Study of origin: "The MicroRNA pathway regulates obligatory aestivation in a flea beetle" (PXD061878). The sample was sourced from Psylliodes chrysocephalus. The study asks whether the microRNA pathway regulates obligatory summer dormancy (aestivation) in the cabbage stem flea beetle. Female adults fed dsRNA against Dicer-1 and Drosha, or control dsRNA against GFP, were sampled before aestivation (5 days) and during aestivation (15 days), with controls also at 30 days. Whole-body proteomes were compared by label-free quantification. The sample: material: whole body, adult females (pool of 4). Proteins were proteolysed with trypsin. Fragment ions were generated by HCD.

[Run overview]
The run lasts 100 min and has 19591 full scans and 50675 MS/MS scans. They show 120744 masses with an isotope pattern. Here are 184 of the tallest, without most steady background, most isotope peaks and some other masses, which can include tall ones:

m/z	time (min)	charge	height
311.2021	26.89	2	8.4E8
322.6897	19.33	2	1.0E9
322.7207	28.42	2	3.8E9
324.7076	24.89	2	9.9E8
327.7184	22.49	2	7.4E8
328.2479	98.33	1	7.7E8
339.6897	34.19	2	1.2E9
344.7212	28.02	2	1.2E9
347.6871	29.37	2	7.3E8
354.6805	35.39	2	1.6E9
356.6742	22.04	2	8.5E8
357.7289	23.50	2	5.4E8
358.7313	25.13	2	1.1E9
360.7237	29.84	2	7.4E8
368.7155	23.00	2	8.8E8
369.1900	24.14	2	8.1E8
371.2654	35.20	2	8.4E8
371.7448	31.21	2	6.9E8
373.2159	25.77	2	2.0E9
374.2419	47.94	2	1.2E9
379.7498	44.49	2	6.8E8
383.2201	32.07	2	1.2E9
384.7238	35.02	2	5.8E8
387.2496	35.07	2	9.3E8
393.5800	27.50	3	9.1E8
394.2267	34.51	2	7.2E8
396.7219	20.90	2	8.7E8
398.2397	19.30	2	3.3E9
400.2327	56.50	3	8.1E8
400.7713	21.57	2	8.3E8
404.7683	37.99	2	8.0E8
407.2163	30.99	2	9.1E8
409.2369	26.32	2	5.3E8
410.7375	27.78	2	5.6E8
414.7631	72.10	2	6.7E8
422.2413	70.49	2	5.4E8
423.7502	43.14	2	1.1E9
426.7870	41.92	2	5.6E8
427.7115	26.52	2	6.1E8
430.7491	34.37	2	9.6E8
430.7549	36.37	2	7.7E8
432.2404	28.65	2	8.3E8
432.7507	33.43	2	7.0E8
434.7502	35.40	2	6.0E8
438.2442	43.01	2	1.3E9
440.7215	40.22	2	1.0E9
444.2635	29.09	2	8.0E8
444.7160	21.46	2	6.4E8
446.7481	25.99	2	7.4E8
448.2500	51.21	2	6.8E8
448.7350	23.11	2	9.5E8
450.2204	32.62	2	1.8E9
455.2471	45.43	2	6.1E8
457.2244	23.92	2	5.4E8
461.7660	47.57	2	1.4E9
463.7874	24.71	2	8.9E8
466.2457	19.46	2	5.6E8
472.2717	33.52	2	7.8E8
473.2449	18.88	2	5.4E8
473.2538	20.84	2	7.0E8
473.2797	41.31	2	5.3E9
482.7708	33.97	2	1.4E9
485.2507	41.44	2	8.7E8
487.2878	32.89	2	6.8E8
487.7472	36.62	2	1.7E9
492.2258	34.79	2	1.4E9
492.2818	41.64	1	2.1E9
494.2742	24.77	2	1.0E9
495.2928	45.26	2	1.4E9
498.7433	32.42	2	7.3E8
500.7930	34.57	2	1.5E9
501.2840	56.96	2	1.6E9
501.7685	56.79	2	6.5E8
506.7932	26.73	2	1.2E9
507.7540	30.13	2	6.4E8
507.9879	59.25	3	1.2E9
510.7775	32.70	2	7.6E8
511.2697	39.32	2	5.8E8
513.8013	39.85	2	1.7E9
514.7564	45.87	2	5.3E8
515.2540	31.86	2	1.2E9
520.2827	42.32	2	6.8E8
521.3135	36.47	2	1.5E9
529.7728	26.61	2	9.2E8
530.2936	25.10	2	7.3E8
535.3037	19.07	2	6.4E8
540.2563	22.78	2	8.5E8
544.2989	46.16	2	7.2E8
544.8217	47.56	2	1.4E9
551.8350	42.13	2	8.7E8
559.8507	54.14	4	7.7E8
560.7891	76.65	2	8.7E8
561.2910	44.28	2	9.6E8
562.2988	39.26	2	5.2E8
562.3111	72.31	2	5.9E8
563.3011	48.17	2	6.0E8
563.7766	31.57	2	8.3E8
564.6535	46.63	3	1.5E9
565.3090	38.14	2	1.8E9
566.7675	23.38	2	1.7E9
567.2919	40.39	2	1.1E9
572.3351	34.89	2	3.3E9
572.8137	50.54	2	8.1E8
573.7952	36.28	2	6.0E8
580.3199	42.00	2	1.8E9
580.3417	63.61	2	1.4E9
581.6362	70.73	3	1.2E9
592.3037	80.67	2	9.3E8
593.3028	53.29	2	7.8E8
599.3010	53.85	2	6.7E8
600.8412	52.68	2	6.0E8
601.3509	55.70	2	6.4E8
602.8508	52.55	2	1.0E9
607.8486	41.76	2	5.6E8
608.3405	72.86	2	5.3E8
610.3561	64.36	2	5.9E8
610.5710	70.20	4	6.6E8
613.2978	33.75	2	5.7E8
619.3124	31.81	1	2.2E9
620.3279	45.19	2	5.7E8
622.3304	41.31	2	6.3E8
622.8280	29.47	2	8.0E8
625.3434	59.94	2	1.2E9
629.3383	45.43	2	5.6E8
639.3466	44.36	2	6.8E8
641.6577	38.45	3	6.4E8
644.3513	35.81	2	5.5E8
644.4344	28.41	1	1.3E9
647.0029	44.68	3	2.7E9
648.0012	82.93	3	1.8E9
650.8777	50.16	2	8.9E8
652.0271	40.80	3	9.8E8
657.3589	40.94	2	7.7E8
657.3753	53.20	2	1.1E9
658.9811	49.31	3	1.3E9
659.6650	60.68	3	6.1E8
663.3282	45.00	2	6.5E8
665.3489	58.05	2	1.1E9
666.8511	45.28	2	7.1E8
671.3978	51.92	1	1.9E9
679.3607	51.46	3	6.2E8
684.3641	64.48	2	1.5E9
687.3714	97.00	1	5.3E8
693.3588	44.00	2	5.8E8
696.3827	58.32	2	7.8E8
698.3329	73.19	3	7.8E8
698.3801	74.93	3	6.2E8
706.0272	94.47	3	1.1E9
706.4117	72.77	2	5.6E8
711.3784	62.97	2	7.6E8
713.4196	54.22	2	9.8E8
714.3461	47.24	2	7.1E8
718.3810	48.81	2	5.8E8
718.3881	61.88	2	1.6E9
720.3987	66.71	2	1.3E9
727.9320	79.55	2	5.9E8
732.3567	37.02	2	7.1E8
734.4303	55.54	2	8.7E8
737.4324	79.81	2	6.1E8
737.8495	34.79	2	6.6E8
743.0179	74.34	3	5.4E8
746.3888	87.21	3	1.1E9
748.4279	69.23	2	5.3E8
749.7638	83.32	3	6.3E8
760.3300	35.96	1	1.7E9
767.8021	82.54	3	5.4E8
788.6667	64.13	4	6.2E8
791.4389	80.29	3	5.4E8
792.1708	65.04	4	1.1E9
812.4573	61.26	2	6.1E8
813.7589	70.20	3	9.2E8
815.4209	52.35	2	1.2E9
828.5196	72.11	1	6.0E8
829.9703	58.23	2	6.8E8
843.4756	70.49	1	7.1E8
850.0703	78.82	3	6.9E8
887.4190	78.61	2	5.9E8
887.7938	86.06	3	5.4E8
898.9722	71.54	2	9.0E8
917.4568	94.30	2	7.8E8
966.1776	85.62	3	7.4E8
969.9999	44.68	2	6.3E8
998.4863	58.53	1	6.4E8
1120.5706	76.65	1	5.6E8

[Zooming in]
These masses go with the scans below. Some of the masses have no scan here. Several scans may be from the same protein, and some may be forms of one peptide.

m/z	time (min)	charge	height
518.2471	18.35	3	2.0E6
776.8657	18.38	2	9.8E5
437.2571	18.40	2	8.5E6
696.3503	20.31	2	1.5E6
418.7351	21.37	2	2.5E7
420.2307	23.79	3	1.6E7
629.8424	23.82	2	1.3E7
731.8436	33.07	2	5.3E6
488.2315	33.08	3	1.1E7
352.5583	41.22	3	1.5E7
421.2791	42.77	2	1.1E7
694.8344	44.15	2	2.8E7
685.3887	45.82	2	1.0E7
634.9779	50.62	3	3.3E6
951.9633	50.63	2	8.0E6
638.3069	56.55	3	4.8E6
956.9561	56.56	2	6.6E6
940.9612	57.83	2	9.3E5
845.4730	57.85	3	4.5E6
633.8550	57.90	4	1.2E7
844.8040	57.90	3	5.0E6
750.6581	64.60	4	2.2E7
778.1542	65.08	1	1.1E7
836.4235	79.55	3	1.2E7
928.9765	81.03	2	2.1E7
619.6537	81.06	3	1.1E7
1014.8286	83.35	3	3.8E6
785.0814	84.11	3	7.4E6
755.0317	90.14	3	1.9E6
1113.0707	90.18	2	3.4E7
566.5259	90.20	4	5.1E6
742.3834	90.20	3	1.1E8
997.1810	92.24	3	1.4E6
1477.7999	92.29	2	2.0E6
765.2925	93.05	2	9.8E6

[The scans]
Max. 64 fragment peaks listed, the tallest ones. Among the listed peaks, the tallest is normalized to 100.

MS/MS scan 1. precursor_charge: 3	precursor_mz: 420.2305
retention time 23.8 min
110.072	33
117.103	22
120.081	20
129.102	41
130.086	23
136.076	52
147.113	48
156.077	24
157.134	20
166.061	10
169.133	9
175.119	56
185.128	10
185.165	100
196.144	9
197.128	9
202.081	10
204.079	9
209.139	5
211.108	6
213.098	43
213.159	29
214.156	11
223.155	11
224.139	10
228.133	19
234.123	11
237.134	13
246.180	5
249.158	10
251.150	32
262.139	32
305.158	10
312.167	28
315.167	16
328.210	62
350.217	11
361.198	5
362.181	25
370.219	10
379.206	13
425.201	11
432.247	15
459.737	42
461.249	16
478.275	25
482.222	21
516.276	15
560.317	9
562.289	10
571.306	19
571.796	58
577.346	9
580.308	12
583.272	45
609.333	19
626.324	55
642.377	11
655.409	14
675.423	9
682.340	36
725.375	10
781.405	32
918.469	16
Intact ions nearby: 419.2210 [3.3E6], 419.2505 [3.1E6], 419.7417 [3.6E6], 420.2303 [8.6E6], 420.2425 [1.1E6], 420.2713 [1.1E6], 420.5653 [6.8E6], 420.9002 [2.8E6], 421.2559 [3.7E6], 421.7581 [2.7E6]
Leading candidate: VQLHVVTGYDK 0.99
Protein: Thioredoxin domain-containing protein 17 (PSYICH_LOCUS2446, A0A9P0G9C1)
Ions assigned:
147.11	y1+ +K
262.14	y2+ +D
425.20	y3+ +Y
482.22	y4+ +G
583.27	y5+ +T
682.34	y6+ +V
781.41	y7+ +V
918.47	y8+ +H
459.74	y8++
516.28	y9++ +L
580.31	y10++ +Q
228.13	b2+ +VQ
478.28	b4+ +LH
577.35	b5+ +V
129.10	y1-H2O+
130.09	y1-NH3+
571.31	y10-H2O++
571.80	y10-NH3++
211.11	b2-NH3+
461.25	b4-NH3+
560.32	b5-NH3+
209.14	internal HV-CO
223.16	internal LH-CO
237.13	internal HV
251.15	internal LH
350.22	internal LHV
379.21	internal QLH
110.07	Imm-H
136.08	Imm-Y

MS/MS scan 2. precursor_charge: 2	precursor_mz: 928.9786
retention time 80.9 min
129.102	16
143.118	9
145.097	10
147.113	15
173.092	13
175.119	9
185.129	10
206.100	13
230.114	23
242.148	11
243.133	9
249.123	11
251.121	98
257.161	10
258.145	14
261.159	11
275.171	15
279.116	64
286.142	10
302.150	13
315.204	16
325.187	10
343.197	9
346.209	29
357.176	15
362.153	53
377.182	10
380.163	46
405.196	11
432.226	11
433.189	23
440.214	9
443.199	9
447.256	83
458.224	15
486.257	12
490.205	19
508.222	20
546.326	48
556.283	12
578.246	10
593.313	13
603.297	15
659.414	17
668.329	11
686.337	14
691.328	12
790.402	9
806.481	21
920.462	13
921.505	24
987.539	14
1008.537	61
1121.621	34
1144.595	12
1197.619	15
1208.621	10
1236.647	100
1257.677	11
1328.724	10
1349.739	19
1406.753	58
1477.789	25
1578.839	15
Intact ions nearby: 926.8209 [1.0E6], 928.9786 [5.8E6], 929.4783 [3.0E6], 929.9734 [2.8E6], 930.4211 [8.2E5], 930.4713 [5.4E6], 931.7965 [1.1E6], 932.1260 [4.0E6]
Leading candidate: MFTAGIDLSDFIVTAQK 0.99
Protein: Delta(3,5)-Delta(2,4)-dienoyl-CoA isomerase, mitochondrial (PSYICH_LOCUS7650, A0A9P0GBH5)
Ions assigned:
147.11	y1+ +K
275.17	y2+ +Q
346.21	y3+ +A
447.26	y4+ +T
546.33	y5+ +V
659.41	y6+ +I
806.48	y7+ +F
921.51	y8+ +D
1008.54	y9+ +S
1121.62	y10+ +L
1236.65	y11+ +D
1349.74	y12+ +I
1406.75	y13+ +G
1477.79	y14+ +A
1578.84	y15+ +T
279.12	b2+ +MF
380.16	b3+ +T
508.22	b5+ +AG
129.10	y1-H2O+
257.16	y2-H2O+
258.15	y2-NH3+
362.15	b3-H2O+
433.19	b4-H2O+
603.30	b6-H2O+
251.12	a2+
920.46	precursor-NH3++
145.10	internal TA-CO
173.09	internal TA
230.11	internal TAG
242.15	internal AGI
249.12	internal FT
261.16	internal FI
286.14	internal GID
343.20	internal TAGI
357.18	internal AGID
377.18	internal FTAG

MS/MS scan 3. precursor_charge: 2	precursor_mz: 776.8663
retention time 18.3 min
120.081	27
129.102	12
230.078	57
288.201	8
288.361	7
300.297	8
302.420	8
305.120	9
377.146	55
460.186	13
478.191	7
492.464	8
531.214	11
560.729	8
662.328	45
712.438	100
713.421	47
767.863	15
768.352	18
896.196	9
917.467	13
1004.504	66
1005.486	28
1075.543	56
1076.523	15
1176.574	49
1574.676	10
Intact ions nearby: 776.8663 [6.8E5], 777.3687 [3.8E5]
Leading candidate: NDFTASEEEQVRK 0.90
Protein: S-phase kinase-associated protein 1 (PSYICH_LOCUS627, A0A9P0CGC4)
Ions assigned:
917.47	y7+
1004.50	y8+ +S
1075.54	y9+ +A
1176.57	y10+ +T
662.33	y11++ +F
230.08	b2+ +ND
377.15	b3+ +F
478.19	b4+ +T
129.10	y1-H2O+
460.19	b4-H2O+
531.21	b5-H2O+
767.86	precursor-H2O++
768.35	precursor-NH3++
120.08	Imm-F

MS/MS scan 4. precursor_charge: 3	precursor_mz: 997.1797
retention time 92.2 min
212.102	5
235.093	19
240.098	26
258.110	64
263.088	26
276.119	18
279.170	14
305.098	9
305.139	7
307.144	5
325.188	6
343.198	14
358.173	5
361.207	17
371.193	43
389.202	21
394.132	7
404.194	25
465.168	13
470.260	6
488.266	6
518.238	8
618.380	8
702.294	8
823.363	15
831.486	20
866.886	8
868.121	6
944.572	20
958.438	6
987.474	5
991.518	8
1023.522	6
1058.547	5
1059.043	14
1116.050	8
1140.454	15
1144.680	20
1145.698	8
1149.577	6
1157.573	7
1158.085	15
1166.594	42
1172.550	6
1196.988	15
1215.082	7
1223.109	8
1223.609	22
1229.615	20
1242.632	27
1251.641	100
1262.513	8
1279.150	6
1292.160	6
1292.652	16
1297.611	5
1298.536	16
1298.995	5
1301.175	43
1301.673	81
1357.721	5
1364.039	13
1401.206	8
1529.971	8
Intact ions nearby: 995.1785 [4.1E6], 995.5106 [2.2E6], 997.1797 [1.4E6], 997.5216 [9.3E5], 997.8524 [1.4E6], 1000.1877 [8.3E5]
Leading candidate: STSIVGLTDEFTNLESLSLINVGLTSLK plus a calcium ion in place of two protons (+37.947 Da), site not determined 0.40
Protein: Acidic leucine-rich nuclear phosphoprotein 32 family member A (PSYICH_LOCUS9993, A0A9P0CW94), if the peptide is right
Ions assigned:
618.38	y6+
831.49	y8+ +NV
944.57	y9+ +I
1144.68	y11+ +SL
1058.55	y19++
1116.05	y20++ +D
1166.59	y21++ +T
1223.11	y22++ +L
1251.64	y23++ +G
1301.18	y24++ +V
1357.72	y25++ +I
1401.21	y26++ +S
276.12	b3+ +STS
389.20	b4+ +I
488.27	b5+ +V
1157.57	y21-H2O++
1158.09	y21-NH3++
1242.63	y23-H2O++
1292.16	y24-H2O++
1292.65	y24-NH3++
258.11	b3-H2O+
371.19	b4-H2O+
470.26	b5-H2O+
361.21	a4+
991.52	precursor-NH3+++
1223.61	y22++ 13C
1301.67	y24++ 13C

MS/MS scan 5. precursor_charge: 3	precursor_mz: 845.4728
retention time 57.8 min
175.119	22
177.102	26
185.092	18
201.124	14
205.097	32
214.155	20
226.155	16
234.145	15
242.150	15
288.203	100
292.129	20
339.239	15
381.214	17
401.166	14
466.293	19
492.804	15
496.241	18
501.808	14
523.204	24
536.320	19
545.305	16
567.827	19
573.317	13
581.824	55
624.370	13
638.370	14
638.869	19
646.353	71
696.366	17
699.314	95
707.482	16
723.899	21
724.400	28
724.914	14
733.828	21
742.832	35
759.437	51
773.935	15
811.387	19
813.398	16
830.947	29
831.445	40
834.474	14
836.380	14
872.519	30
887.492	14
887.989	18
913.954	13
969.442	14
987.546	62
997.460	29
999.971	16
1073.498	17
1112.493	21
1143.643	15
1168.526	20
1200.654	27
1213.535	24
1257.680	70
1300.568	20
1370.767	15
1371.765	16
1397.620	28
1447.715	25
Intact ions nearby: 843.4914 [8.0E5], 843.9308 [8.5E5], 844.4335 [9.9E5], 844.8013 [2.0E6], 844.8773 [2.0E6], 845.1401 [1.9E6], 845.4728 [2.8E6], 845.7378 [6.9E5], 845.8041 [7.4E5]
Leading candidate: KPILAAIHSAC(cam)IGGGVDLITAADIR via the M+2 peak 0.99
Protein: Delta(3,5)-Delta(2,4)-dienoyl-CoA isomerase, mitochondrial (PSYICH_LOCUS7650, A0A9P0GBH5)
Ions assigned:
175.12	y1+ +R
288.20	y2+ +I
545.31	y5+ +AAD
646.35	y6+ +T
759.44	y7+ +I
872.52	y8+ +L
987.55	y9+ +D
1143.64	y11+ +GV
1200.65	y12+ +G
1257.68	y13+ +G
1370.77	y14+ +I
226.16	b2+ +KP
339.24	b3+ +I
707.48	b7+
466.29	b9++ +HS
501.81	b10++ +A
581.82	b11++ +C(cam)
638.37	b12++ +I
723.90	b15++ +GGG
830.95	b17++ +VD
887.49	b18++ +L
492.80	b10-H2O++
573.32	b11-NH3++
1371.77	b14-H2O+
638.87	b12++ 13C
724.40	b15++ 13C
831.45	b17++ 13C
887.99	b18++ 13C

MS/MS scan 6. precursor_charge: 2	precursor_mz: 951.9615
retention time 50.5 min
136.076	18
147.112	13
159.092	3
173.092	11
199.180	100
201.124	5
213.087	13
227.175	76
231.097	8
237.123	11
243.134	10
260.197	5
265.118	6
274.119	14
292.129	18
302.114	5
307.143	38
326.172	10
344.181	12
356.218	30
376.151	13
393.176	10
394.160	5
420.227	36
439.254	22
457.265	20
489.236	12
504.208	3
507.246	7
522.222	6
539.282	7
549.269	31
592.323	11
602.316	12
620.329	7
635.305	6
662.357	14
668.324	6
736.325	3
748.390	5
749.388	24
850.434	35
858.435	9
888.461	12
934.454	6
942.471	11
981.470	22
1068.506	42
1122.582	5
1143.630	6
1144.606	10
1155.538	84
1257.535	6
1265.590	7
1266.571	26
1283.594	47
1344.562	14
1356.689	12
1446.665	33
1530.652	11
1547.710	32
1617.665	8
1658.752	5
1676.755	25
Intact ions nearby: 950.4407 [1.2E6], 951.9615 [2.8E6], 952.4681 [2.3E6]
Leading candidate: IIETYQSSMTSLELC(cam)K 0.99
Protein: Delta(3,5)-Delta(2,4)-dienoyl-CoA isomerase, mitochondrial (PSYICH_LOCUS7650, A0A9P0GBH5)
Ions assigned:
147.11	y1+ +K
307.14	y2+ +C(cam)
420.23	y3+ +L
549.27	y4+ +E
662.36	y5+ +L
749.39	y6+ +S
850.43	y7+ +T
981.47	y8+ +M
1068.51	y9+ +S
1155.54	y10+ +S
1283.59	y11+ +Q
1446.67	y12+ +Y
1547.71	y13+ +T
1676.76	y14+ +E
227.18	b2+ +II
356.22	b3+ +E
457.27	b4+ +T
620.33	b5+ +Y
748.39	b6+ +Q
1265.59	y11-H2O+
1266.57	y11-NH3+
1658.75	y14-H2O+
439.25	b4-H2O+
602.32	b5-H2O+
199.18	a2+
201.12	internal SL
213.09	internal ET-H2O
231.10	internal ET
237.12	internal TY-CO
243.13	internal IE
265.12	internal TY
292.13	internal YQ
326.17	internal IET-H2O
344.18	internal IET
376.15	internal ETY-H2O
393.18	internal TYQ
394.16	internal ETY
507.25	internal IETY
522.22	internal ETYQ
136.08	Imm-Y

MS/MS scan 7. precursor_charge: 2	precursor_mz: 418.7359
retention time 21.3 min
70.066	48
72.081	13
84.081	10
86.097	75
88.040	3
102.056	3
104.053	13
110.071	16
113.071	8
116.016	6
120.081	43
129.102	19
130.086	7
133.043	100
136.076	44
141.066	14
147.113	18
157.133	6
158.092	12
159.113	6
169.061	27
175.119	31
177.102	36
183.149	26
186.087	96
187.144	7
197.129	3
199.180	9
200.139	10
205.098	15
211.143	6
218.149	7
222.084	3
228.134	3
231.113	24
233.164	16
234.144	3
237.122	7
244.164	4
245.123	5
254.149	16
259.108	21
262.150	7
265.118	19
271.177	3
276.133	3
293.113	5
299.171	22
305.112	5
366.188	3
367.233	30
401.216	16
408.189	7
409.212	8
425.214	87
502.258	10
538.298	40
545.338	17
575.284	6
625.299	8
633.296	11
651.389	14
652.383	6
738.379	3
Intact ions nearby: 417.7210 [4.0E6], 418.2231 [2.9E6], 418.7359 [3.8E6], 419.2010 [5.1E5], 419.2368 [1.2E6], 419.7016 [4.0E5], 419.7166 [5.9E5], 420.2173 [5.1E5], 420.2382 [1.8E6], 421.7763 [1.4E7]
Leading candidate: ANLIYSR 0.98
Protein: Delta(3,5)-Delta(2,4)-dienoyl-CoA isomerase, mitochondrial (PSYICH_LOCUS7650, A0A9P0GBH5)
Ions assigned:
175.12	y1+ +R
262.15	y2+ +S
425.21	y3+ +Y
538.30	y4+ +I
186.09	b2+ +AN
299.17	b3+ +L
245.12	y2-NH3+
408.19	y3-NH3+
169.06	b2-NH3+
158.09	a2+
271.18	a3+
200.14	internal NL-CO
228.13	internal NL
86.10	Imm-L/I
136.08	Imm-Y

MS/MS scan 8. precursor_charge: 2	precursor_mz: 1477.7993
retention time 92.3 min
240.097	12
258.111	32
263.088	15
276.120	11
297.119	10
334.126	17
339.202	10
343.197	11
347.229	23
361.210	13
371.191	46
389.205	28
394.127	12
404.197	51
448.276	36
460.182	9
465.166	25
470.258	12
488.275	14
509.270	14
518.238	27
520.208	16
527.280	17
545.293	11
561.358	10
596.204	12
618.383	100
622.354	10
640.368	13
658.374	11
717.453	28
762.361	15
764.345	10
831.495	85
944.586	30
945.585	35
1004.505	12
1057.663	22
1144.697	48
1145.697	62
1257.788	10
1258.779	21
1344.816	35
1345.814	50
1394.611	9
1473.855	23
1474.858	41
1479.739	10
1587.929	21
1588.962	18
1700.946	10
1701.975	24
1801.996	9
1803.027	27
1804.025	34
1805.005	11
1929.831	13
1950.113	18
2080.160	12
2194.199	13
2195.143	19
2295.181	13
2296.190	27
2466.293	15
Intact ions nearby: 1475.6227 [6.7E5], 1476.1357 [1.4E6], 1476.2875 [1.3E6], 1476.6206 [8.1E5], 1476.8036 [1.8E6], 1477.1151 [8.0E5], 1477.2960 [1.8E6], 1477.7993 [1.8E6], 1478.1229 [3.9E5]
Leading candidate: STSIVGLTDEFTN(deam)LESLSLINVGLTSLK via the M+2 peak 0.90
Protein: Acidic leucine-rich nuclear phosphoprotein 32 family member A (PSYICH_LOCUS9993, A0A9P0CW94)
Ions assigned:
347.23	y3+ +SLK
448.28	y4+ +T
561.36	y5+ +L
618.38	y6+ +G
717.45	y7+ +V
831.50	y8+ +N
944.59	y9+ +I
1057.66	y10+ +L
1144.70	y11+ +S
1257.79	y12+ +L
1344.82	y13+ +S
1473.86	y14+ +E
1701.98	y16+ +N(deam)L
1803.03	y17+ +T
1950.11	y18+ +F
2295.18	y21+ +TDE
276.12	b3+ +STS
389.21	b4+ +I
488.28	b5+ +V
545.29	b6+ +G
658.37	b7+ +L
1479.74	b14+
258.11	b3-H2O+
371.19	b4-H2O+
470.26	b5-H2O+
527.28	b6-H2O+
640.37	b7-H2O+
361.21	a4+
945.59	y9+ 13C
1145.70	y11+ 13C
1345.81	y13+ 13C
1474.86	y14+ 13C
1804.03	y17+ 13C
2296.19	y21+ 13C

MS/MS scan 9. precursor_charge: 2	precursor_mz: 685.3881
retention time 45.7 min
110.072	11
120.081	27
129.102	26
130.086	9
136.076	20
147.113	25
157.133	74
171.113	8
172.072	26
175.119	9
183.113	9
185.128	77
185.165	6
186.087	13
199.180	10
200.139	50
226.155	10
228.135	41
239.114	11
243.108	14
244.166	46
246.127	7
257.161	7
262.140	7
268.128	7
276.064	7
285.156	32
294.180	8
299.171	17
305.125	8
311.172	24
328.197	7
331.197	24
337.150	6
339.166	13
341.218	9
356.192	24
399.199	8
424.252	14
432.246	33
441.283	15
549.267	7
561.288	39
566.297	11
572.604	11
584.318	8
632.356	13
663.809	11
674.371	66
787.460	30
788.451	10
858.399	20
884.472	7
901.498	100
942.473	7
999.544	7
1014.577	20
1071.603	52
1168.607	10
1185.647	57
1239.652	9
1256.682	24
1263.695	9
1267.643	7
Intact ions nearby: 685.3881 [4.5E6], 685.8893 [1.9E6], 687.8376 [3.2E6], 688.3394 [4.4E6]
Leading candidate: IANGLNLLETSPK 0.99
Protein: Acidic leucine-rich nuclear phosphoprotein 32 family member A (PSYICH_LOCUS9993, A0A9P0CW94)
Ions assigned:
147.11	y1+ +K
244.17	y2+ +P
331.20	y3+ +S
432.25	y4+ +T
561.29	y5+ +E
674.37	y6+ +L
787.46	y7+ +L
901.50	y8+ +N
1014.58	y9+ +L
1071.60	y10+ +G
1185.65	y11+ +N
1256.68	y12+ +A
185.13	b2+ +IA
299.17	b3+ +N
356.19	b4+ +G
129.10	y1-H2O+
130.09	y1-NH3+
226.16	y2-H2O+
884.47	y8-NH3+
584.32	y11-H2O++
1239.65	y12-NH3+
339.17	b4-NH3+
566.30	b6-NH3+
157.13	a2+
328.20	a4+
171.11	internal GL
172.07	internal NG
186.09	internal AN
200.14	internal LN-CO
228.14	internal LN
243.11	internal ANG
285.16	internal NGL
341.22	internal LNL
399.20	internal NGLN

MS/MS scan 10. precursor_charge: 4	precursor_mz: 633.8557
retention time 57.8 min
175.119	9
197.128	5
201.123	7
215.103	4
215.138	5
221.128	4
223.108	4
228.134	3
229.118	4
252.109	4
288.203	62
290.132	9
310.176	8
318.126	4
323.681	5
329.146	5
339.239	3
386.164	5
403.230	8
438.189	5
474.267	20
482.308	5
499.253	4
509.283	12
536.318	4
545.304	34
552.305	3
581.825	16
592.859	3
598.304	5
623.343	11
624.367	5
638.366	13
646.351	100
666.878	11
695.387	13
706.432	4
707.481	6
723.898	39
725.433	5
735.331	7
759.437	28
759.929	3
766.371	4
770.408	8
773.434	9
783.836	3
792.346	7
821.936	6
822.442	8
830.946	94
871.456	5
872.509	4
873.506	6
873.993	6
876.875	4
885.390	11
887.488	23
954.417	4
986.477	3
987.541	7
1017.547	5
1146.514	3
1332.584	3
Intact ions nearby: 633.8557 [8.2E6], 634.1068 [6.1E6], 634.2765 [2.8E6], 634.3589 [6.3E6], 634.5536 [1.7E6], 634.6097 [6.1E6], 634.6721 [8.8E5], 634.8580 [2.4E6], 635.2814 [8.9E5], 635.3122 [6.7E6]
Leading candidate: KPILAAIHSAC(cam)IGGGVDLITAADIR 0.99
Protein: Delta(3,5)-Delta(2,4)-dienoyl-CoA isomerase, mitochondrial (PSYICH_LOCUS7650, A0A9P0GBH5)
Ions assigned:
175.12	y1+ +R
288.20	y2+ +I
403.23	y3+ +D
474.27	y4+ +A
545.30	y5+ +A
646.35	y6+ +T
323.68	y6++
759.44	y7+ +I
987.54	y9+ +DL
339.24	b3+ +KPI
707.48	b7+
581.83	b11++
638.37	b12++ +I
666.88	b13++ +G
695.39	b14++ +G
723.90	b15++ +G
773.43	b16++ +V
830.95	b17++ +D
887.49	b18++ +L
821.94	b17-H2O++
197.13	internal IT-H2O
201.12	internal DL-CO
215.10	internal VD
215.14	internal IT
228.13	internal IGG
229.12	internal DL
329.15	internal GGVD
822.44	b17-H2O++ 13C

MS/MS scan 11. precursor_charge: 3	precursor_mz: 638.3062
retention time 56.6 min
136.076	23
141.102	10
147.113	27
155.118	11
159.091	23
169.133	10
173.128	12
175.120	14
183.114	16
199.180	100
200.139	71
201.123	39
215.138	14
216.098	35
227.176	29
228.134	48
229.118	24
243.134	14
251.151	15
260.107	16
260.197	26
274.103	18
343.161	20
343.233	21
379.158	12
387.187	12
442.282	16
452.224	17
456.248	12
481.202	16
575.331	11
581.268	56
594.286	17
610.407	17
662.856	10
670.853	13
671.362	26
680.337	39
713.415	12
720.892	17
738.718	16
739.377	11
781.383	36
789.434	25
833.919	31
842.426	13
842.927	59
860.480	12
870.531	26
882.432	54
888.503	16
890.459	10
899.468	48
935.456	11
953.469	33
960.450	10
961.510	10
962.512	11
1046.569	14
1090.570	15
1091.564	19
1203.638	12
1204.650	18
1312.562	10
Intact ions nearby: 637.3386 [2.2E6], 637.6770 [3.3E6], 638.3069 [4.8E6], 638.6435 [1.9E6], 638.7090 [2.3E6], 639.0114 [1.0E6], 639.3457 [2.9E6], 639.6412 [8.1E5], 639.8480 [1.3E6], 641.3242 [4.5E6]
Leading candidate: NLDLFNNEATTVENYR 0.99
Protein: Acidic leucine-rich nuclear phosphoprotein 32 family member A (PSYICH_LOCUS9993, A0A9P0CW94)
Ions assigned:
175.12	y1+ +R
452.22	y3+ +NY
581.27	y4+ +E
680.34	y5+ +V
781.38	y6+ +T
882.43	y7+ +T
953.47	y8+ +A
228.13	b2+ +NL
343.16	b3+ +D
456.25	b4+ +L
960.45	b8+
935.46	y8-H2O+
200.14	a2+
136.08	Imm-Y

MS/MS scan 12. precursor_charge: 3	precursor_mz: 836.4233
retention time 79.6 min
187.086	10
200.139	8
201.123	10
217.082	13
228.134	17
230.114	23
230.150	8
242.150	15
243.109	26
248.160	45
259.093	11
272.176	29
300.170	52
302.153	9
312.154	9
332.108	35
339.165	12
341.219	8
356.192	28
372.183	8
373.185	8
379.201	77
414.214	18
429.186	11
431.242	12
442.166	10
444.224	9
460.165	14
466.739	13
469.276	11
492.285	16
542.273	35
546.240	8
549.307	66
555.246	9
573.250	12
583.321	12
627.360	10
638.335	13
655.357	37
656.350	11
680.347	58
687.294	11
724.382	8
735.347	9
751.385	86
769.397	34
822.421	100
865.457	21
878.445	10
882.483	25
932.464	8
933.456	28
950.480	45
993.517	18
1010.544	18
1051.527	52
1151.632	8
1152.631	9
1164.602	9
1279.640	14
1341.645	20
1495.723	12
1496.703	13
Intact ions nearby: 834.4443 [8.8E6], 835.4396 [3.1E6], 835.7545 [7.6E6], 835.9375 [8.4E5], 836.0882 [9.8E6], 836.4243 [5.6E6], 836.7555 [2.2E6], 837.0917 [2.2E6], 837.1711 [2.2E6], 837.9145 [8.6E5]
Leading candidate: LWNQLNLQSEDLTQAAMGIMTK via the M+2 peak 0.99
Protein: Delta(3,5)-Delta(2,4)-dienoyl-CoA isomerase, mitochondrial (PSYICH_LOCUS7650, A0A9P0GBH5)
Ions assigned:
248.16	y2+ +TK
379.20	y3+ +M
492.29	y4+ +I
549.31	y5+ +G
680.35	y6+ +M
751.39	y7+ +A
822.42	y8+ +A
950.48	y9+ +Q
1051.53	y10+ +T
1164.60	y11+ +L
1279.64	y12+ +D
1495.72	y14+ +SE
300.17	b2+ +LW
414.21	b3+ +N
542.27	b4+ +Q
655.36	b5+ +L
769.40	b6+ +N
882.48	b7+ +L
1010.54	b8+ +Q
1341.65	b11+ +SED
230.15	y2-H2O+
932.46	y9-H2O+
933.46	y9-NH3+
466.74	y9-H2O++
638.34	b5-NH3+
865.46	b7-NH3+
993.52	b8-NH3+
272.18	a2+
627.36	a5+
200.14	internal LN-CO
217.08	internal SE
228.13	internal LN
230.11	internal TQ
242.15	internal QL
243.11	internal NQ
302.15	internal MGI
332.11	internal SED
341.22	internal LNL
356.19	internal NQL
429.19	internal WNQ
460.17	internal QSED
469.28	internal QLNL

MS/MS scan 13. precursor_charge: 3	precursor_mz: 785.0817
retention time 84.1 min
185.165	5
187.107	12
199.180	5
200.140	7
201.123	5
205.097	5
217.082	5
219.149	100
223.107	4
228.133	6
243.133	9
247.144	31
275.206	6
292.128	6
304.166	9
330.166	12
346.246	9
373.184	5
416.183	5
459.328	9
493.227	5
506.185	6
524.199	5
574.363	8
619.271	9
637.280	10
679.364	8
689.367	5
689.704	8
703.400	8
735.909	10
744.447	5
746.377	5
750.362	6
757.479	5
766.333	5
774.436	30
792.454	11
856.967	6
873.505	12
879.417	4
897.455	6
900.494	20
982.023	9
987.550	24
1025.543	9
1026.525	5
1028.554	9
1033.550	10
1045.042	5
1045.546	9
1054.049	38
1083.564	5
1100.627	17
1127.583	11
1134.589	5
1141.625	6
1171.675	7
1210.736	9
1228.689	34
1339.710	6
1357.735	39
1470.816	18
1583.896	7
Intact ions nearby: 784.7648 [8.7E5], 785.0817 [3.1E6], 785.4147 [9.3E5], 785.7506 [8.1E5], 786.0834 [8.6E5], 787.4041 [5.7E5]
Leading candidate: VFGSYSELIEGALNVAEDIAKK 0.99
Protein: Delta(3,5)-Delta(2,4)-dienoyl-CoA isomerase, mitochondrial (PSYICH_LOCUS7650, A0A9P0GBH5)
Ions assigned:
275.21	y2+ +KK
346.25	y3+ +A
459.33	y4+ +I
574.36	y5+ +D
703.40	y6+ +E
774.44	y7+ +A
873.51	y8+ +V
987.55	y9+ +N
1100.63	y10+ +L
1171.68	y11+ +A
1228.69	y12+ +G
1357.74	y13+ +E
679.36	y13++
1470.82	y14+ +I
735.91	y14++
1583.90	y15+ +L
792.45	y15++
856.97	y16++ +E
900.49	y17++ +S
982.02	y18++ +Y
1025.54	y19++ +S
1054.05	y20++ +G
1127.58	y21++ +F
247.14	b2+ +VF
304.17	b3+ +G
1339.71	y13-H2O+
1045.04	y20-H2O++
1045.55	y20-NH3++
373.18	b4-H2O+
219.15	a2+
200.14	internal AK
205.10	internal FG
217.08	internal SE
228.13	internal LN
243.13	internal EL
292.13	internal FGS
330.17	internal SEL
493.23	internal YSEL

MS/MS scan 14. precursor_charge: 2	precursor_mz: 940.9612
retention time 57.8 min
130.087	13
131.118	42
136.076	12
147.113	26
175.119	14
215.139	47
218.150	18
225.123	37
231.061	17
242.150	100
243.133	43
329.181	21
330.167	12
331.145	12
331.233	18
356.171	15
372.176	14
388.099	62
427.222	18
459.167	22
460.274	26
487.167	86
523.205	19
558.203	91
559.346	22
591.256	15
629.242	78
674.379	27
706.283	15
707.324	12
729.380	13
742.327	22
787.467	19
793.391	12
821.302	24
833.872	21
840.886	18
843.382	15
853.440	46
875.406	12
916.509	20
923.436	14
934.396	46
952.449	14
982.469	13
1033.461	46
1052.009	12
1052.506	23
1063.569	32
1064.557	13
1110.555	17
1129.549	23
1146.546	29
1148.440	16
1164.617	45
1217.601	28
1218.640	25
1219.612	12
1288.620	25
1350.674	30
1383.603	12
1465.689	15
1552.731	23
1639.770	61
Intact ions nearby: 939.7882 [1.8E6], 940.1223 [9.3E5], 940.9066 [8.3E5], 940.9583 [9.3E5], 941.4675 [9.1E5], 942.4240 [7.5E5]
Leading candidate: LQSSDGETFEIDVEIAK 0.99
Protein: S-phase kinase-associated protein 1 (PSYICH_LOCUS627, A0A9P0CGC4)
Ions assigned:
147.11	y1+ +K
218.15	y2+ +A
331.23	y3+ +I
460.27	y4+ +E
559.35	y5+ +V
674.38	y6+ +D
787.47	y7+ +I
916.51	y8+ +E
1063.57	y9+ +F
1164.62	y10+ +T
1350.67	y12+ +GE
1465.69	y13+ +D
1552.73	y14+ +S
1639.77	y15+ +S
242.15	b2+ +LQ
329.18	b3+ +S
130.09	y1-NH3+
875.41	y16-H2O++
225.12	b2-NH3+

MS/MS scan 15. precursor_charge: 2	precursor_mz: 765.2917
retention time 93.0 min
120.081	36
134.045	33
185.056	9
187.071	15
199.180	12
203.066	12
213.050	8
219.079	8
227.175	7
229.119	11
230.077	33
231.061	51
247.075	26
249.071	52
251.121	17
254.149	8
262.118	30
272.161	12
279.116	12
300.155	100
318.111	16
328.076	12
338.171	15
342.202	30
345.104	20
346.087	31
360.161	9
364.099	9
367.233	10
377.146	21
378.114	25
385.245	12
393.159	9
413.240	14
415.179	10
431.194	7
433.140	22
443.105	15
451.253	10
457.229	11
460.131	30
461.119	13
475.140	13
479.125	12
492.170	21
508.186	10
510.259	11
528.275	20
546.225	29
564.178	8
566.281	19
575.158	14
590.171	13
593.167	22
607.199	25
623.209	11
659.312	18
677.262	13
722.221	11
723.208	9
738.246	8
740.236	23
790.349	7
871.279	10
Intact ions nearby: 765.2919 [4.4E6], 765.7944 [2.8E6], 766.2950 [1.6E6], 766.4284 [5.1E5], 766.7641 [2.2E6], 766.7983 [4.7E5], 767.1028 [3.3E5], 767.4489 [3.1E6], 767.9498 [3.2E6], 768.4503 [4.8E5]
Leading candidate: ADLIDMMFNDDDD 0.99
Protein: Thioredoxin domain-containing protein 17 (PSYICH_LOCUS2446, A0A9P0G9C1)
Ions assigned:
134.05	y1+ +D
249.07	y2+ +D
364.10	y3+ +D
479.13	y4+ +D
593.17	y5+ +N
740.24	y6+ +F
871.28	y7+ +M
187.07	b2+ +AD
300.16	b3+ +L
413.24	b4+ +I
659.31	b6+ +DM
790.35	b7+ +M
231.06	y2-H2O+
346.09	y3-H2O+
461.12	y4-H2O+
575.16	y5-H2O+
722.22	y6-H2O+
723.21	y6-NH3+
510.26	b5-H2O+
272.16	a3+
385.25	a4+
199.18	internal LI-CO
219.08	internal DM-CO
227.18	internal LI
229.12	internal DL
230.08	internal ND
247.08	internal DM
251.12	internal MF-CO
262.12	internal FN
279.12	internal MF
342.20	internal DLI
345.10	internal NDD
360.16	internal IDM
377.15	internal FND
378.11	internal DMM
393.16	internal MFN
457.23	internal DLID
460.13	internal NDDD
492.17	internal FNDD
508.19	internal MFND
120.08	Imm-F

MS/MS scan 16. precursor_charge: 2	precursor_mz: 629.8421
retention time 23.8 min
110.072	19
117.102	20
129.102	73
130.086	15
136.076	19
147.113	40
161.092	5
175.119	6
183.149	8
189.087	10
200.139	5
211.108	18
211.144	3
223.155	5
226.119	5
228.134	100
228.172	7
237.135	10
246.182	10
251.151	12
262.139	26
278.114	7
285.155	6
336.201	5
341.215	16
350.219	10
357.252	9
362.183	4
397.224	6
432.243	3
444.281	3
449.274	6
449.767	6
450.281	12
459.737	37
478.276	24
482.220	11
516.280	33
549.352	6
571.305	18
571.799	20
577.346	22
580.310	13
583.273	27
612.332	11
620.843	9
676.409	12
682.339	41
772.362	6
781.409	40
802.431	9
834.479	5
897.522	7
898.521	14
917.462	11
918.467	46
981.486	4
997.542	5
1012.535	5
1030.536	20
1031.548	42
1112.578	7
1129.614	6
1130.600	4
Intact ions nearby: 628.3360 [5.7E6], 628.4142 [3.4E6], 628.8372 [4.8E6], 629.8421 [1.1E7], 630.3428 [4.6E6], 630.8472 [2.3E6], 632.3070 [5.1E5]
Same neutral mass as scan 1, at another charge and at about the same time. Shared peaks include that scan's y4+, y5+, y6+, y7+, y8+, y8++, y9++ and y10++.
Leading candidate: VQLHVVTGYDK 0.99
Protein: Thioredoxin domain-containing protein 17 (PSYICH_LOCUS2446, A0A9P0G9C1)
Ions assigned:
147.11	y1+ +K
262.14	y2+ +D
482.22	y4+ +GY
583.27	y5+ +T
682.34	y6+ +V
781.41	y7+ +V
918.47	y8+ +H
459.74	y8++
1031.55	y9+ +L
516.28	y9++
580.31	y10++ +Q
228.13	b2+ +VQ
341.22	b3+ +L
478.28	b4+ +H
577.35	b5+ +V
676.41	b6+ +V
834.48	b8+ +TG
997.54	b9+ +Y
1112.58	b10+ +D
129.10	y1-H2O+
130.09	y1-NH3+
571.31	y10-H2O++
571.80	y10-NH3++
211.11	b2-NH3+
200.14	a2+
450.28	a4+
549.35	a5+
620.84	precursor-H2O++
223.16	internal LH-CO
237.14	internal HV
251.15	internal LH
336.20	internal HVV
350.22	internal LHV
110.07	Imm-H
136.08	Imm-Y

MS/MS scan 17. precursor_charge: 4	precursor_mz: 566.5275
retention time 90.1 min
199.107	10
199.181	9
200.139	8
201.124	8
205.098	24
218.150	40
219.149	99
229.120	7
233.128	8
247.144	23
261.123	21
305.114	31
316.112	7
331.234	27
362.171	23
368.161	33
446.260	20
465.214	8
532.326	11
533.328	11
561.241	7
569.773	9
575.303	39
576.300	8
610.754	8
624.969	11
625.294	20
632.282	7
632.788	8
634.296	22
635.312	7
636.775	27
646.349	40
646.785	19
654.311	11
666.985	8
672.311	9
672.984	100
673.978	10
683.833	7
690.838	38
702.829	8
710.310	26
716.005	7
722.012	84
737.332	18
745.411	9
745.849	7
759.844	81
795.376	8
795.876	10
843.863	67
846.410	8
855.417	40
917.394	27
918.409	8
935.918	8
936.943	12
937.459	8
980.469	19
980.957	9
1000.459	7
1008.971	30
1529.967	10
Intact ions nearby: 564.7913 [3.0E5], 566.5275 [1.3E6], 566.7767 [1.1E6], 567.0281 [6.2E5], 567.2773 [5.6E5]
Compared with scan 13, the neutral mass is about 90.14 Da lighter. Recurring here: that scan's b2+. Shifted by that mass, divided by the ion's charge: that scan's y13++ to 634.30 (y12++ here), y14++ to 690.84 (y13++ here), y17++ to 855.42 (y16++ here), y18++ to 936.94 (y17++ here), y19++ to 980.47 (y18++ here).
Leading candidate: VFGSYSELIEGALNVAEDIAK and a potassium ion in place of a proton (+37.956 Da), position not fixed by the fragments 0.90
Protein: Delta(3,5)-Delta(2,4)-dienoyl-CoA isomerase, mitochondrial (PSYICH_LOCUS7650, A0A9P0GBH5)
Ions assigned:
218.15	y2+ +AK
331.23	y3+ +I
446.26	y4+ +D
575.30	y5+ +E
646.35	y6+ +A
745.41	y7+ +V
634.30	y12++
690.84	y13++ +I
855.42	y16++ +SEL
936.94	y17++ +Y
980.47	y18++ +S
1008.97	y19++ +G
247.14	b2+ +VF
200.14	y2-H2O+
201.12	y2-NH3+
625.29	y12-H2O++
846.41	y16-H2O++
1000.46	y19-NH3++
219.15	a2+
316.11	internal AED

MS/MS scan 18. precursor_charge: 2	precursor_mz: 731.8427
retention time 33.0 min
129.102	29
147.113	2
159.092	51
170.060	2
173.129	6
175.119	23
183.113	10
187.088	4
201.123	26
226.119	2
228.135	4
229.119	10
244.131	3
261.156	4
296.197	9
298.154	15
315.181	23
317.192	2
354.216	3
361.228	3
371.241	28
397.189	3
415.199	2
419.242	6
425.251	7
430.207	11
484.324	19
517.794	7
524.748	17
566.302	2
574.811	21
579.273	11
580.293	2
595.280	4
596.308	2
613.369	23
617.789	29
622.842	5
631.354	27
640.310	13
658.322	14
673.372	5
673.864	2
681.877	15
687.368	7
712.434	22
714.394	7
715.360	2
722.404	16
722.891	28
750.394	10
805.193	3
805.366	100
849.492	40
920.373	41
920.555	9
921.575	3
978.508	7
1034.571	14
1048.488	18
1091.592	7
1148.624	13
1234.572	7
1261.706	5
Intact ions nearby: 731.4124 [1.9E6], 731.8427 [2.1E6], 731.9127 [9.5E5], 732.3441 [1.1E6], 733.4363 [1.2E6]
Leading candidate: EVWKDPEC(cam)PFR 0.99
Protein: Thioredoxin domain-containing protein 17 (PSYICH_LOCUS2446, A0A9P0G9C1)
Ions assigned:
175.12	y1+ +R
419.24	y3+ +PF
579.27	y4+ +C(cam)
805.37	y6+ +PE
1048.49	y8+ +KD
524.75	y8++
1234.57	y9+ +W
617.79	y9++
229.12	b2+ +EV
415.20	b3+ +W
658.32	b5+ +KD
397.19	b3-H2O+
640.31	b5-H2O+
201.12	a2+
430.21	internal WKD
159.09	Imm-W
Probably co-isolated: VTLNNAHVELPVR [z=2] - y3+ 371.24, y4+ 484.32, y5+ 613.37, y6+ 712.43, b7+ 750.39, y7+ 849.49, b9+ 978.51, y9+ 1034.57, b10+ 1091.59, y10+ 1148.62, y11+ 1261.71

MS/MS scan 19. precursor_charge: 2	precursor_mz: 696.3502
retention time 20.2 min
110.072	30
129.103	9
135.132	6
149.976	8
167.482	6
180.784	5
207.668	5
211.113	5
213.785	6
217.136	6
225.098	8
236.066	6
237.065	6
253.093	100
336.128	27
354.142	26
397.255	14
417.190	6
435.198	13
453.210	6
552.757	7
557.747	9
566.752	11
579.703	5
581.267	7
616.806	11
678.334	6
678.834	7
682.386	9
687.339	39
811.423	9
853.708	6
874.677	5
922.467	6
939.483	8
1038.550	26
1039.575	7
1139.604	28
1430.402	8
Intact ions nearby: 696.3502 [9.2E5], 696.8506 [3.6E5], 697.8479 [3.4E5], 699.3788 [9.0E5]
Leading candidate: DHTVQEGLDHIK 0.99
Protein: Delta(3,5)-Delta(2,4)-dienoyl-CoA isomerase, mitochondrial (PSYICH_LOCUS7650, A0A9P0GBH5)
Ions assigned:
397.26	y3+ +HIK
682.39	y6+ +GLD
811.42	y7+ +E
939.48	y8+ +Q
1038.55	y9+ +V
1139.60	y10+ +T
253.09	b2+ +DH
354.14	b3+ +T
453.21	b4+ +V
581.27	b5+ +Q
566.75	b10++
129.10	y1-H2O+
922.47	y8-NH3+
336.13	b3-H2O+
435.20	b4-H2O+
557.75	b10-H2O++
225.10	a2+
687.34	precursor-H2O++
110.07	Imm-H

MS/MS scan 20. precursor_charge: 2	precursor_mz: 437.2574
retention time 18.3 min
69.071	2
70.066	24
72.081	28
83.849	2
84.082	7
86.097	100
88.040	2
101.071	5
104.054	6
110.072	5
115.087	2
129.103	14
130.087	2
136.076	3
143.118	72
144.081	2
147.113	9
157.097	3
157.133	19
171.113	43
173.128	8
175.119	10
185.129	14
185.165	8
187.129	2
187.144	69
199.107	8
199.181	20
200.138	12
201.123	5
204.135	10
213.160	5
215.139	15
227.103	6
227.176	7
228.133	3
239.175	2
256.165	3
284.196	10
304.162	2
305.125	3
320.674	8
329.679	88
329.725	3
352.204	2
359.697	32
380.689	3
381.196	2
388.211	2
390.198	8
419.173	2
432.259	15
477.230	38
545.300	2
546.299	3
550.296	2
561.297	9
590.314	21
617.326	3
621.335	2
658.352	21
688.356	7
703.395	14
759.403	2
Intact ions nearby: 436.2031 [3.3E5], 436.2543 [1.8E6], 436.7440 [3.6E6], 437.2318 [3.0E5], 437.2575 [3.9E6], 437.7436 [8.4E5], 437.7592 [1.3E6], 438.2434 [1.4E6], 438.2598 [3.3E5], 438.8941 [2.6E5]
Leading candidate: AVIISGEGK 0.85
Protein: Delta(3,5)-Delta(2,4)-dienoyl-CoA isomerase, mitochondrial (PSYICH_LOCUS7650, A0A9P0GBH5)
Ions assigned:
147.11	y1+ +K
204.14	y2+ +G
390.20	y4+ +GE
477.23	y5+ +S
590.31	y6+ +I
703.40	y7+ +I
352.20	y7++
171.11	b2+ +AV
284.20	b3+ +I
129.10	y1-H2O+
130.09	y1-NH3+
143.12	a2+
173.13	internal IS-CO
185.17	internal VI-CO
199.18	internal II-CO
201.12	internal IS
213.16	internal VI
227.18	internal II
72.08	Imm-V
84.08	Imm-K-NH3
86.10	Imm-L/I

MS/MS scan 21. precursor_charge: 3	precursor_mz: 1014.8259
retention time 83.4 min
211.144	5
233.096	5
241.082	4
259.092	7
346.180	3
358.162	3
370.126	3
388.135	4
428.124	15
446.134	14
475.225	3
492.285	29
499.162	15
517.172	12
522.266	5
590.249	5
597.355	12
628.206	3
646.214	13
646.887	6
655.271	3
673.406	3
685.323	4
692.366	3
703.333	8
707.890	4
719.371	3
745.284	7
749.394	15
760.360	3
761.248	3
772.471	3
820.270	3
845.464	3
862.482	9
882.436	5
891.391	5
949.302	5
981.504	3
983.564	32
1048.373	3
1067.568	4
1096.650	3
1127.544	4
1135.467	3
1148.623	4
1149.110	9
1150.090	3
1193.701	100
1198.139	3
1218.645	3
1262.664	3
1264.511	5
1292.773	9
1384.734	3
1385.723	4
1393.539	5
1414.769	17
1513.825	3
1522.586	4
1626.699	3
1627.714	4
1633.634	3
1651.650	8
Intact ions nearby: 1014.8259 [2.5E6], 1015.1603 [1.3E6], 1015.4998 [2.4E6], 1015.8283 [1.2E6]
Leading candidate: TMLEDLGMDEEEEEVVPLPNVNSAILR 0.99
Protein: S-phase kinase-associated protein 1 (PSYICH_LOCUS627, A0A9P0CGC4)
Ions assigned:
673.41	y6+
772.47	y7+ +V
983.56	y9+ +PN
492.29	y9++
1096.65	y10+ +L
1193.70	y11+ +P
597.36	y11++
1292.77	y12+ +V
646.89	y12++
233.10	b2+ +TM
346.18	b3+ +L
475.23	b4+ +E
590.25	b5+ +D
703.33	b6+ +L
760.36	b7+ +G
891.39	b8+ +M
1135.47	b10+ +DE
1264.51	b11+ +E
1393.54	b12+ +E
1522.59	b13+ +E
1651.65	b14+ +E
685.32	b6-H2O+
1633.63	b14-H2O+
211.14	internal PL
241.08	internal EE-H2O
259.09	internal EE
358.16	internal LED
370.13	internal EEE-H2O
388.14	internal EEE

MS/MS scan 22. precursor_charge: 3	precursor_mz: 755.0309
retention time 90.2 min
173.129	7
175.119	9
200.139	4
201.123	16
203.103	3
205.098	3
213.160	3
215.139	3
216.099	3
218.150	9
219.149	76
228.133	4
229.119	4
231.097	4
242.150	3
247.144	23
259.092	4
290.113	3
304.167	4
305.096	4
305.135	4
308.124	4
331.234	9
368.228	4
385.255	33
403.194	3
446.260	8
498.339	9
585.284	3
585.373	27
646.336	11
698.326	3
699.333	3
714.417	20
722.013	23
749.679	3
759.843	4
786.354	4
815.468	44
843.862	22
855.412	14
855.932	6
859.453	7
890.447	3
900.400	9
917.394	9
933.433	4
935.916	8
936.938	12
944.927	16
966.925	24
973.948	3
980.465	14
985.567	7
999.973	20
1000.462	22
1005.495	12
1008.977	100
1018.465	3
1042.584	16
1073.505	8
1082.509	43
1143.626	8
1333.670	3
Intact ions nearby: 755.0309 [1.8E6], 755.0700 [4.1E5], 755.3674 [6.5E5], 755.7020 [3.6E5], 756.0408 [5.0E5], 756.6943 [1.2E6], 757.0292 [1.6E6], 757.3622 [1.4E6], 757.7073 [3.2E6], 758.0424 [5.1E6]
The same neutral mass as scan 17, at another charge and at about the same time. A modification may sit on another residue here, which would move the fragments between the two sites. Shared peaks include scan 17's b2+, y2+, y3+, y4+, y6+, y16++, y18++ and y19++.
Leading candidate: VFGSYSELIEGALNVAEDIAK plus a calcium ion in place of two protons (+37.947 Da), site not determined 0.90
Protein: Delta(3,5)-Delta(2,4)-dienoyl-CoA isomerase, mitochondrial (PSYICH_LOCUS7650, A0A9P0GBH5)
Ions assigned:
218.15	y2+ +AK
331.23	y3+ +I
446.26	y4+ +D
646.34	y6+ +AE
859.45	y8+ +NV
855.41	y16++
980.47	y18++ +SY
1008.98	y19++ +G
1082.51	y20++ +F
722.01	y20+++
247.14	b2+ +VF
304.17	b3+ +G
200.14	y2-H2O+
201.12	y2-NH3+
999.97	y19-H2O++
1000.46	y19-NH3++
1073.51	y20-H2O++
219.15	a2+
205.10	internal FG
228.13	internal LN
229.12	internal DI
242.15	internal GAL
290.11	internal GSY-H2O
308.12	internal GSY

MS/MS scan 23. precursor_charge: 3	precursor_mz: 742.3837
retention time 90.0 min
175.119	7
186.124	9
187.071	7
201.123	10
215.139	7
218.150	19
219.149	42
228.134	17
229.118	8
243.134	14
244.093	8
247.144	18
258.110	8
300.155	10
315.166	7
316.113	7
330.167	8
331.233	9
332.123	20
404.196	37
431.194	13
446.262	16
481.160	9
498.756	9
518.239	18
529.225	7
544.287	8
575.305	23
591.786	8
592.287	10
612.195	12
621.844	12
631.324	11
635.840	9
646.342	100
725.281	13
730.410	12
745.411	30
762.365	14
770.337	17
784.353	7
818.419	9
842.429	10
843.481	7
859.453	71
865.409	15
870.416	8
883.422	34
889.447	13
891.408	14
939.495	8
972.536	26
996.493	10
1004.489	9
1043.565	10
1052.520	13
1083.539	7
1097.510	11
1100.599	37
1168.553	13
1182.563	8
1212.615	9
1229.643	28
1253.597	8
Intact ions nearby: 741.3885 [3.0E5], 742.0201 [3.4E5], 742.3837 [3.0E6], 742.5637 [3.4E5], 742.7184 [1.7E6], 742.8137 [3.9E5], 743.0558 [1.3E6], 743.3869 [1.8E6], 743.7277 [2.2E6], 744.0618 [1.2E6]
Relative to scan 22, the neutral mass is about 37.94 Da lighter. Recurring here: scan 22's b2+, y2+, y3+, y4+, y6+ and y8+.
Leading candidate: VFGSYSELIEGALNVAEDIAK 0.99
Protein: Delta(3,5)-Delta(2,4)-dienoyl-CoA isomerase, mitochondrial (PSYICH_LOCUS7650, A0A9P0GBH5)
Ions assigned:
218.15	y2+ +AK
331.23	y3+ +I
446.26	y4+ +D
575.31	y5+ +E
646.34	y6+ +A
745.41	y7+ +V
859.45	y8+ +N
972.54	y9+ +L
1043.57	y10+ +A
1100.60	y11+ +G
1229.64	y12+ +E
247.14	b2+ +VF
770.34	b7+
883.42	b8+ +L
996.49	b9+ +I
1182.56	b11+ +EG
1253.60	b12+ +A
201.12	y2-NH3+
315.17	y6-NH3++
842.43	y8-NH3+
1212.62	y12-NH3+
865.41	b8-H2O+
219.15	a2+
187.07	internal EG
215.14	internal EL-CO
228.13	internal LN
229.12	internal DI
243.13	internal EL
258.11	internal EGA
300.16	internal IEG
316.11	internal AED
330.17	internal SEL

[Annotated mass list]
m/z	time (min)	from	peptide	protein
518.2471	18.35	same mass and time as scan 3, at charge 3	NDFTASEEEQVRK	S-phase kinase-associated protein 1 (A0A9P0CGC4)
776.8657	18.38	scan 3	NDFTASEEEQVRK	S-phase kinase-associated protein 1 (A0A9P0CGC4)
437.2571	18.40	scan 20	AVIISGEGK	Delta(3,5)-Delta(2,4)-dienoyl-CoA isomerase, mitochondrial (A0A9P0GBH5)
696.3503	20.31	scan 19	DHTVQEGLDHIK	Delta(3,5)-Delta(2,4)-dienoyl-CoA isomerase, mitochondrial (A0A9P0GBH5)
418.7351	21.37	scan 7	ANLIYSR	Delta(3,5)-Delta(2,4)-dienoyl-CoA isomerase, mitochondrial (A0A9P0GBH5)
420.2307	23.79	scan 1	VQLHVVTGYDK	Thioredoxin domain-containing protein 17 (A0A9P0G9C1)
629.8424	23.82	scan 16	VQLHVVTGYDK	Thioredoxin domain-containing protein 17 (A0A9P0G9C1)
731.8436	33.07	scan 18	EVWKDPEC(cam)PFR	Thioredoxin domain-containing protein 17 (A0A9P0G9C1)
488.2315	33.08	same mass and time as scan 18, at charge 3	EVWKDPEC(cam)PFR	Thioredoxin domain-containing protein 17 (A0A9P0G9C1)
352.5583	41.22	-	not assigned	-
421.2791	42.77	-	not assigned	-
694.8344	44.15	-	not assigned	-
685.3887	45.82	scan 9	IANGLNLLETSPK	Acidic leucine-rich nuclear phosphoprotein 32 family member A (A0A9P0CW94)
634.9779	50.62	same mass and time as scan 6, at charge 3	IIETYQSSMTSLELC(cam)K	Delta(3,5)-Delta(2,4)-dienoyl-CoA isomerase, mitochondrial (A0A9P0GBH5)
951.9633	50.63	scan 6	IIETYQSSMTSLELC(cam)K	Delta(3,5)-Delta(2,4)-dienoyl-CoA isomerase, mitochondrial (A0A9P0GBH5)
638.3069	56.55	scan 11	NLDLFNNEATTVENYR	Acidic leucine-rich nuclear phosphoprotein 32 family member A (A0A9P0CW94)
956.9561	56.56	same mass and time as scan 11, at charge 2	NLDLFNNEATTVENYR	Acidic leucine-rich nuclear phosphoprotein 32 family member A (A0A9P0CW94)
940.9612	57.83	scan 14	LQSSDGETFEIDVEIAK	S-phase kinase-associated protein 1 (A0A9P0CGC4)
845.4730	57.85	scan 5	KPILAAIHSAC(cam)IGGGVDLITAADIR via the M+2 peak	Delta(3,5)-Delta(2,4)-dienoyl-CoA isomerase, mitochondrial (A0A9P0GBH5)
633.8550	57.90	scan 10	KPILAAIHSAC(cam)IGGGVDLITAADIR	Delta(3,5)-Delta(2,4)-dienoyl-CoA isomerase, mitochondrial (A0A9P0GBH5)
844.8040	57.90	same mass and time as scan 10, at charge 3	KPILAAIHSAC(cam)IGGGVDLITAADIR	Delta(3,5)-Delta(2,4)-dienoyl-CoA isomerase, mitochondrial (A0A9P0GBH5)
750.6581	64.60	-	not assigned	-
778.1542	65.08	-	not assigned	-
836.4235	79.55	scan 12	LWNQLNLQSEDLTQAAMGIMTK via the M+2 peak	Delta(3,5)-Delta(2,4)-dienoyl-CoA isomerase, mitochondrial (A0A9P0GBH5)
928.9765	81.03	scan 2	MFTAGIDLSDFIVTAQK	Delta(3,5)-Delta(2,4)-dienoyl-CoA isomerase, mitochondrial (A0A9P0GBH5)
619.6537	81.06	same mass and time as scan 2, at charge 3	MFTAGIDLSDFIVTAQK	Delta(3,5)-Delta(2,4)-dienoyl-CoA isomerase, mitochondrial (A0A9P0GBH5)
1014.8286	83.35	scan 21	TMLEDLGMDEEEEEVVPLPNVNSAILR	S-phase kinase-associated protein 1 (A0A9P0CGC4)
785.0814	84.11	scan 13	VFGSYSELIEGALNVAEDIAKK	Delta(3,5)-Delta(2,4)-dienoyl-CoA isomerase, mitochondrial (A0A9P0GBH5)
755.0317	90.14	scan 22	VFGSYSELIEGALNVAEDIAK + a calcium ion in place of two protons (+37.947 Da) (site open)	Delta(3,5)-Delta(2,4)-dienoyl-CoA isomerase, mitochondrial (A0A9P0GBH5)
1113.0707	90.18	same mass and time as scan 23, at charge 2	VFGSYSELIEGALNVAEDIAK	Delta(3,5)-Delta(2,4)-dienoyl-CoA isomerase, mitochondrial (A0A9P0GBH5)
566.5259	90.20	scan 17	VFGSYSELIEGALNVAEDIAK with a potassium ion in place of a proton (+37.956 Da) (unlocalised)	Delta(3,5)-Delta(2,4)-dienoyl-CoA isomerase, mitochondrial (A0A9P0GBH5)
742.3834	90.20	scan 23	VFGSYSELIEGALNVAEDIAK	Delta(3,5)-Delta(2,4)-dienoyl-CoA isomerase, mitochondrial (A0A9P0GBH5)
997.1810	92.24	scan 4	STSIVGLTDEFTNLESLSLINVGLTSLK + a calcium ion in place of two protons (+37.947 Da) (site open) (only a guess)	Acidic leucine-rich nuclear phosphoprotein 32 family member A (A0A9P0CW94), if the peptide is right
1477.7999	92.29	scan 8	STSIVGLTDEFTN(deam)LESLSLINVGLTSLK via the M+2 peak	Acidic leucine-rich nuclear phosphoprotein 32 family member A (A0A9P0CW94)
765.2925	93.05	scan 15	ADLIDMMFNDDDD	Thioredoxin domain-containing protein 17 (A0A9P0G9C1)

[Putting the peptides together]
- Scans 1, 15, 16 and 18: 3 peptides of Thioredoxin domain-containing protein 17 (PSYICH_LOCUS2446, A0A9P0G9C1). These scans cover residues 19-29, 92-102 and 132-144 of its 144 residues.
- Scans 2, 5, 6, 7, 10, 12, 13, 17, 19, 20, 22 and 23: 9 peptides of Delta(3,5)-Delta(2,4)-dienoyl-CoA isomerase, mitochondrial (PSYICH_LOCUS7650, A0A9P0GBH5). These scans cover residues 36-61, 78-118, 179-200 and 210-250 of its 259 residues.
- Scans 3, 14 and 21: 3 peptides of S-phase kinase-associated protein 1 (PSYICH_LOCUS627, A0A9P0CGC4). These scans cover residues 6-22, 29-55 and 142-154 of its 162 residues.
- Scans 8, 9 and 11: 3 peptides of Acidic leucine-rich nuclear phosphoprotein 32 family member A (PSYICH_LOCUS9993, A0A9P0CW94). These scans cover residues 27-54, 72-84 and 112-127 of its 246 residues. Scan 4 may belong here too.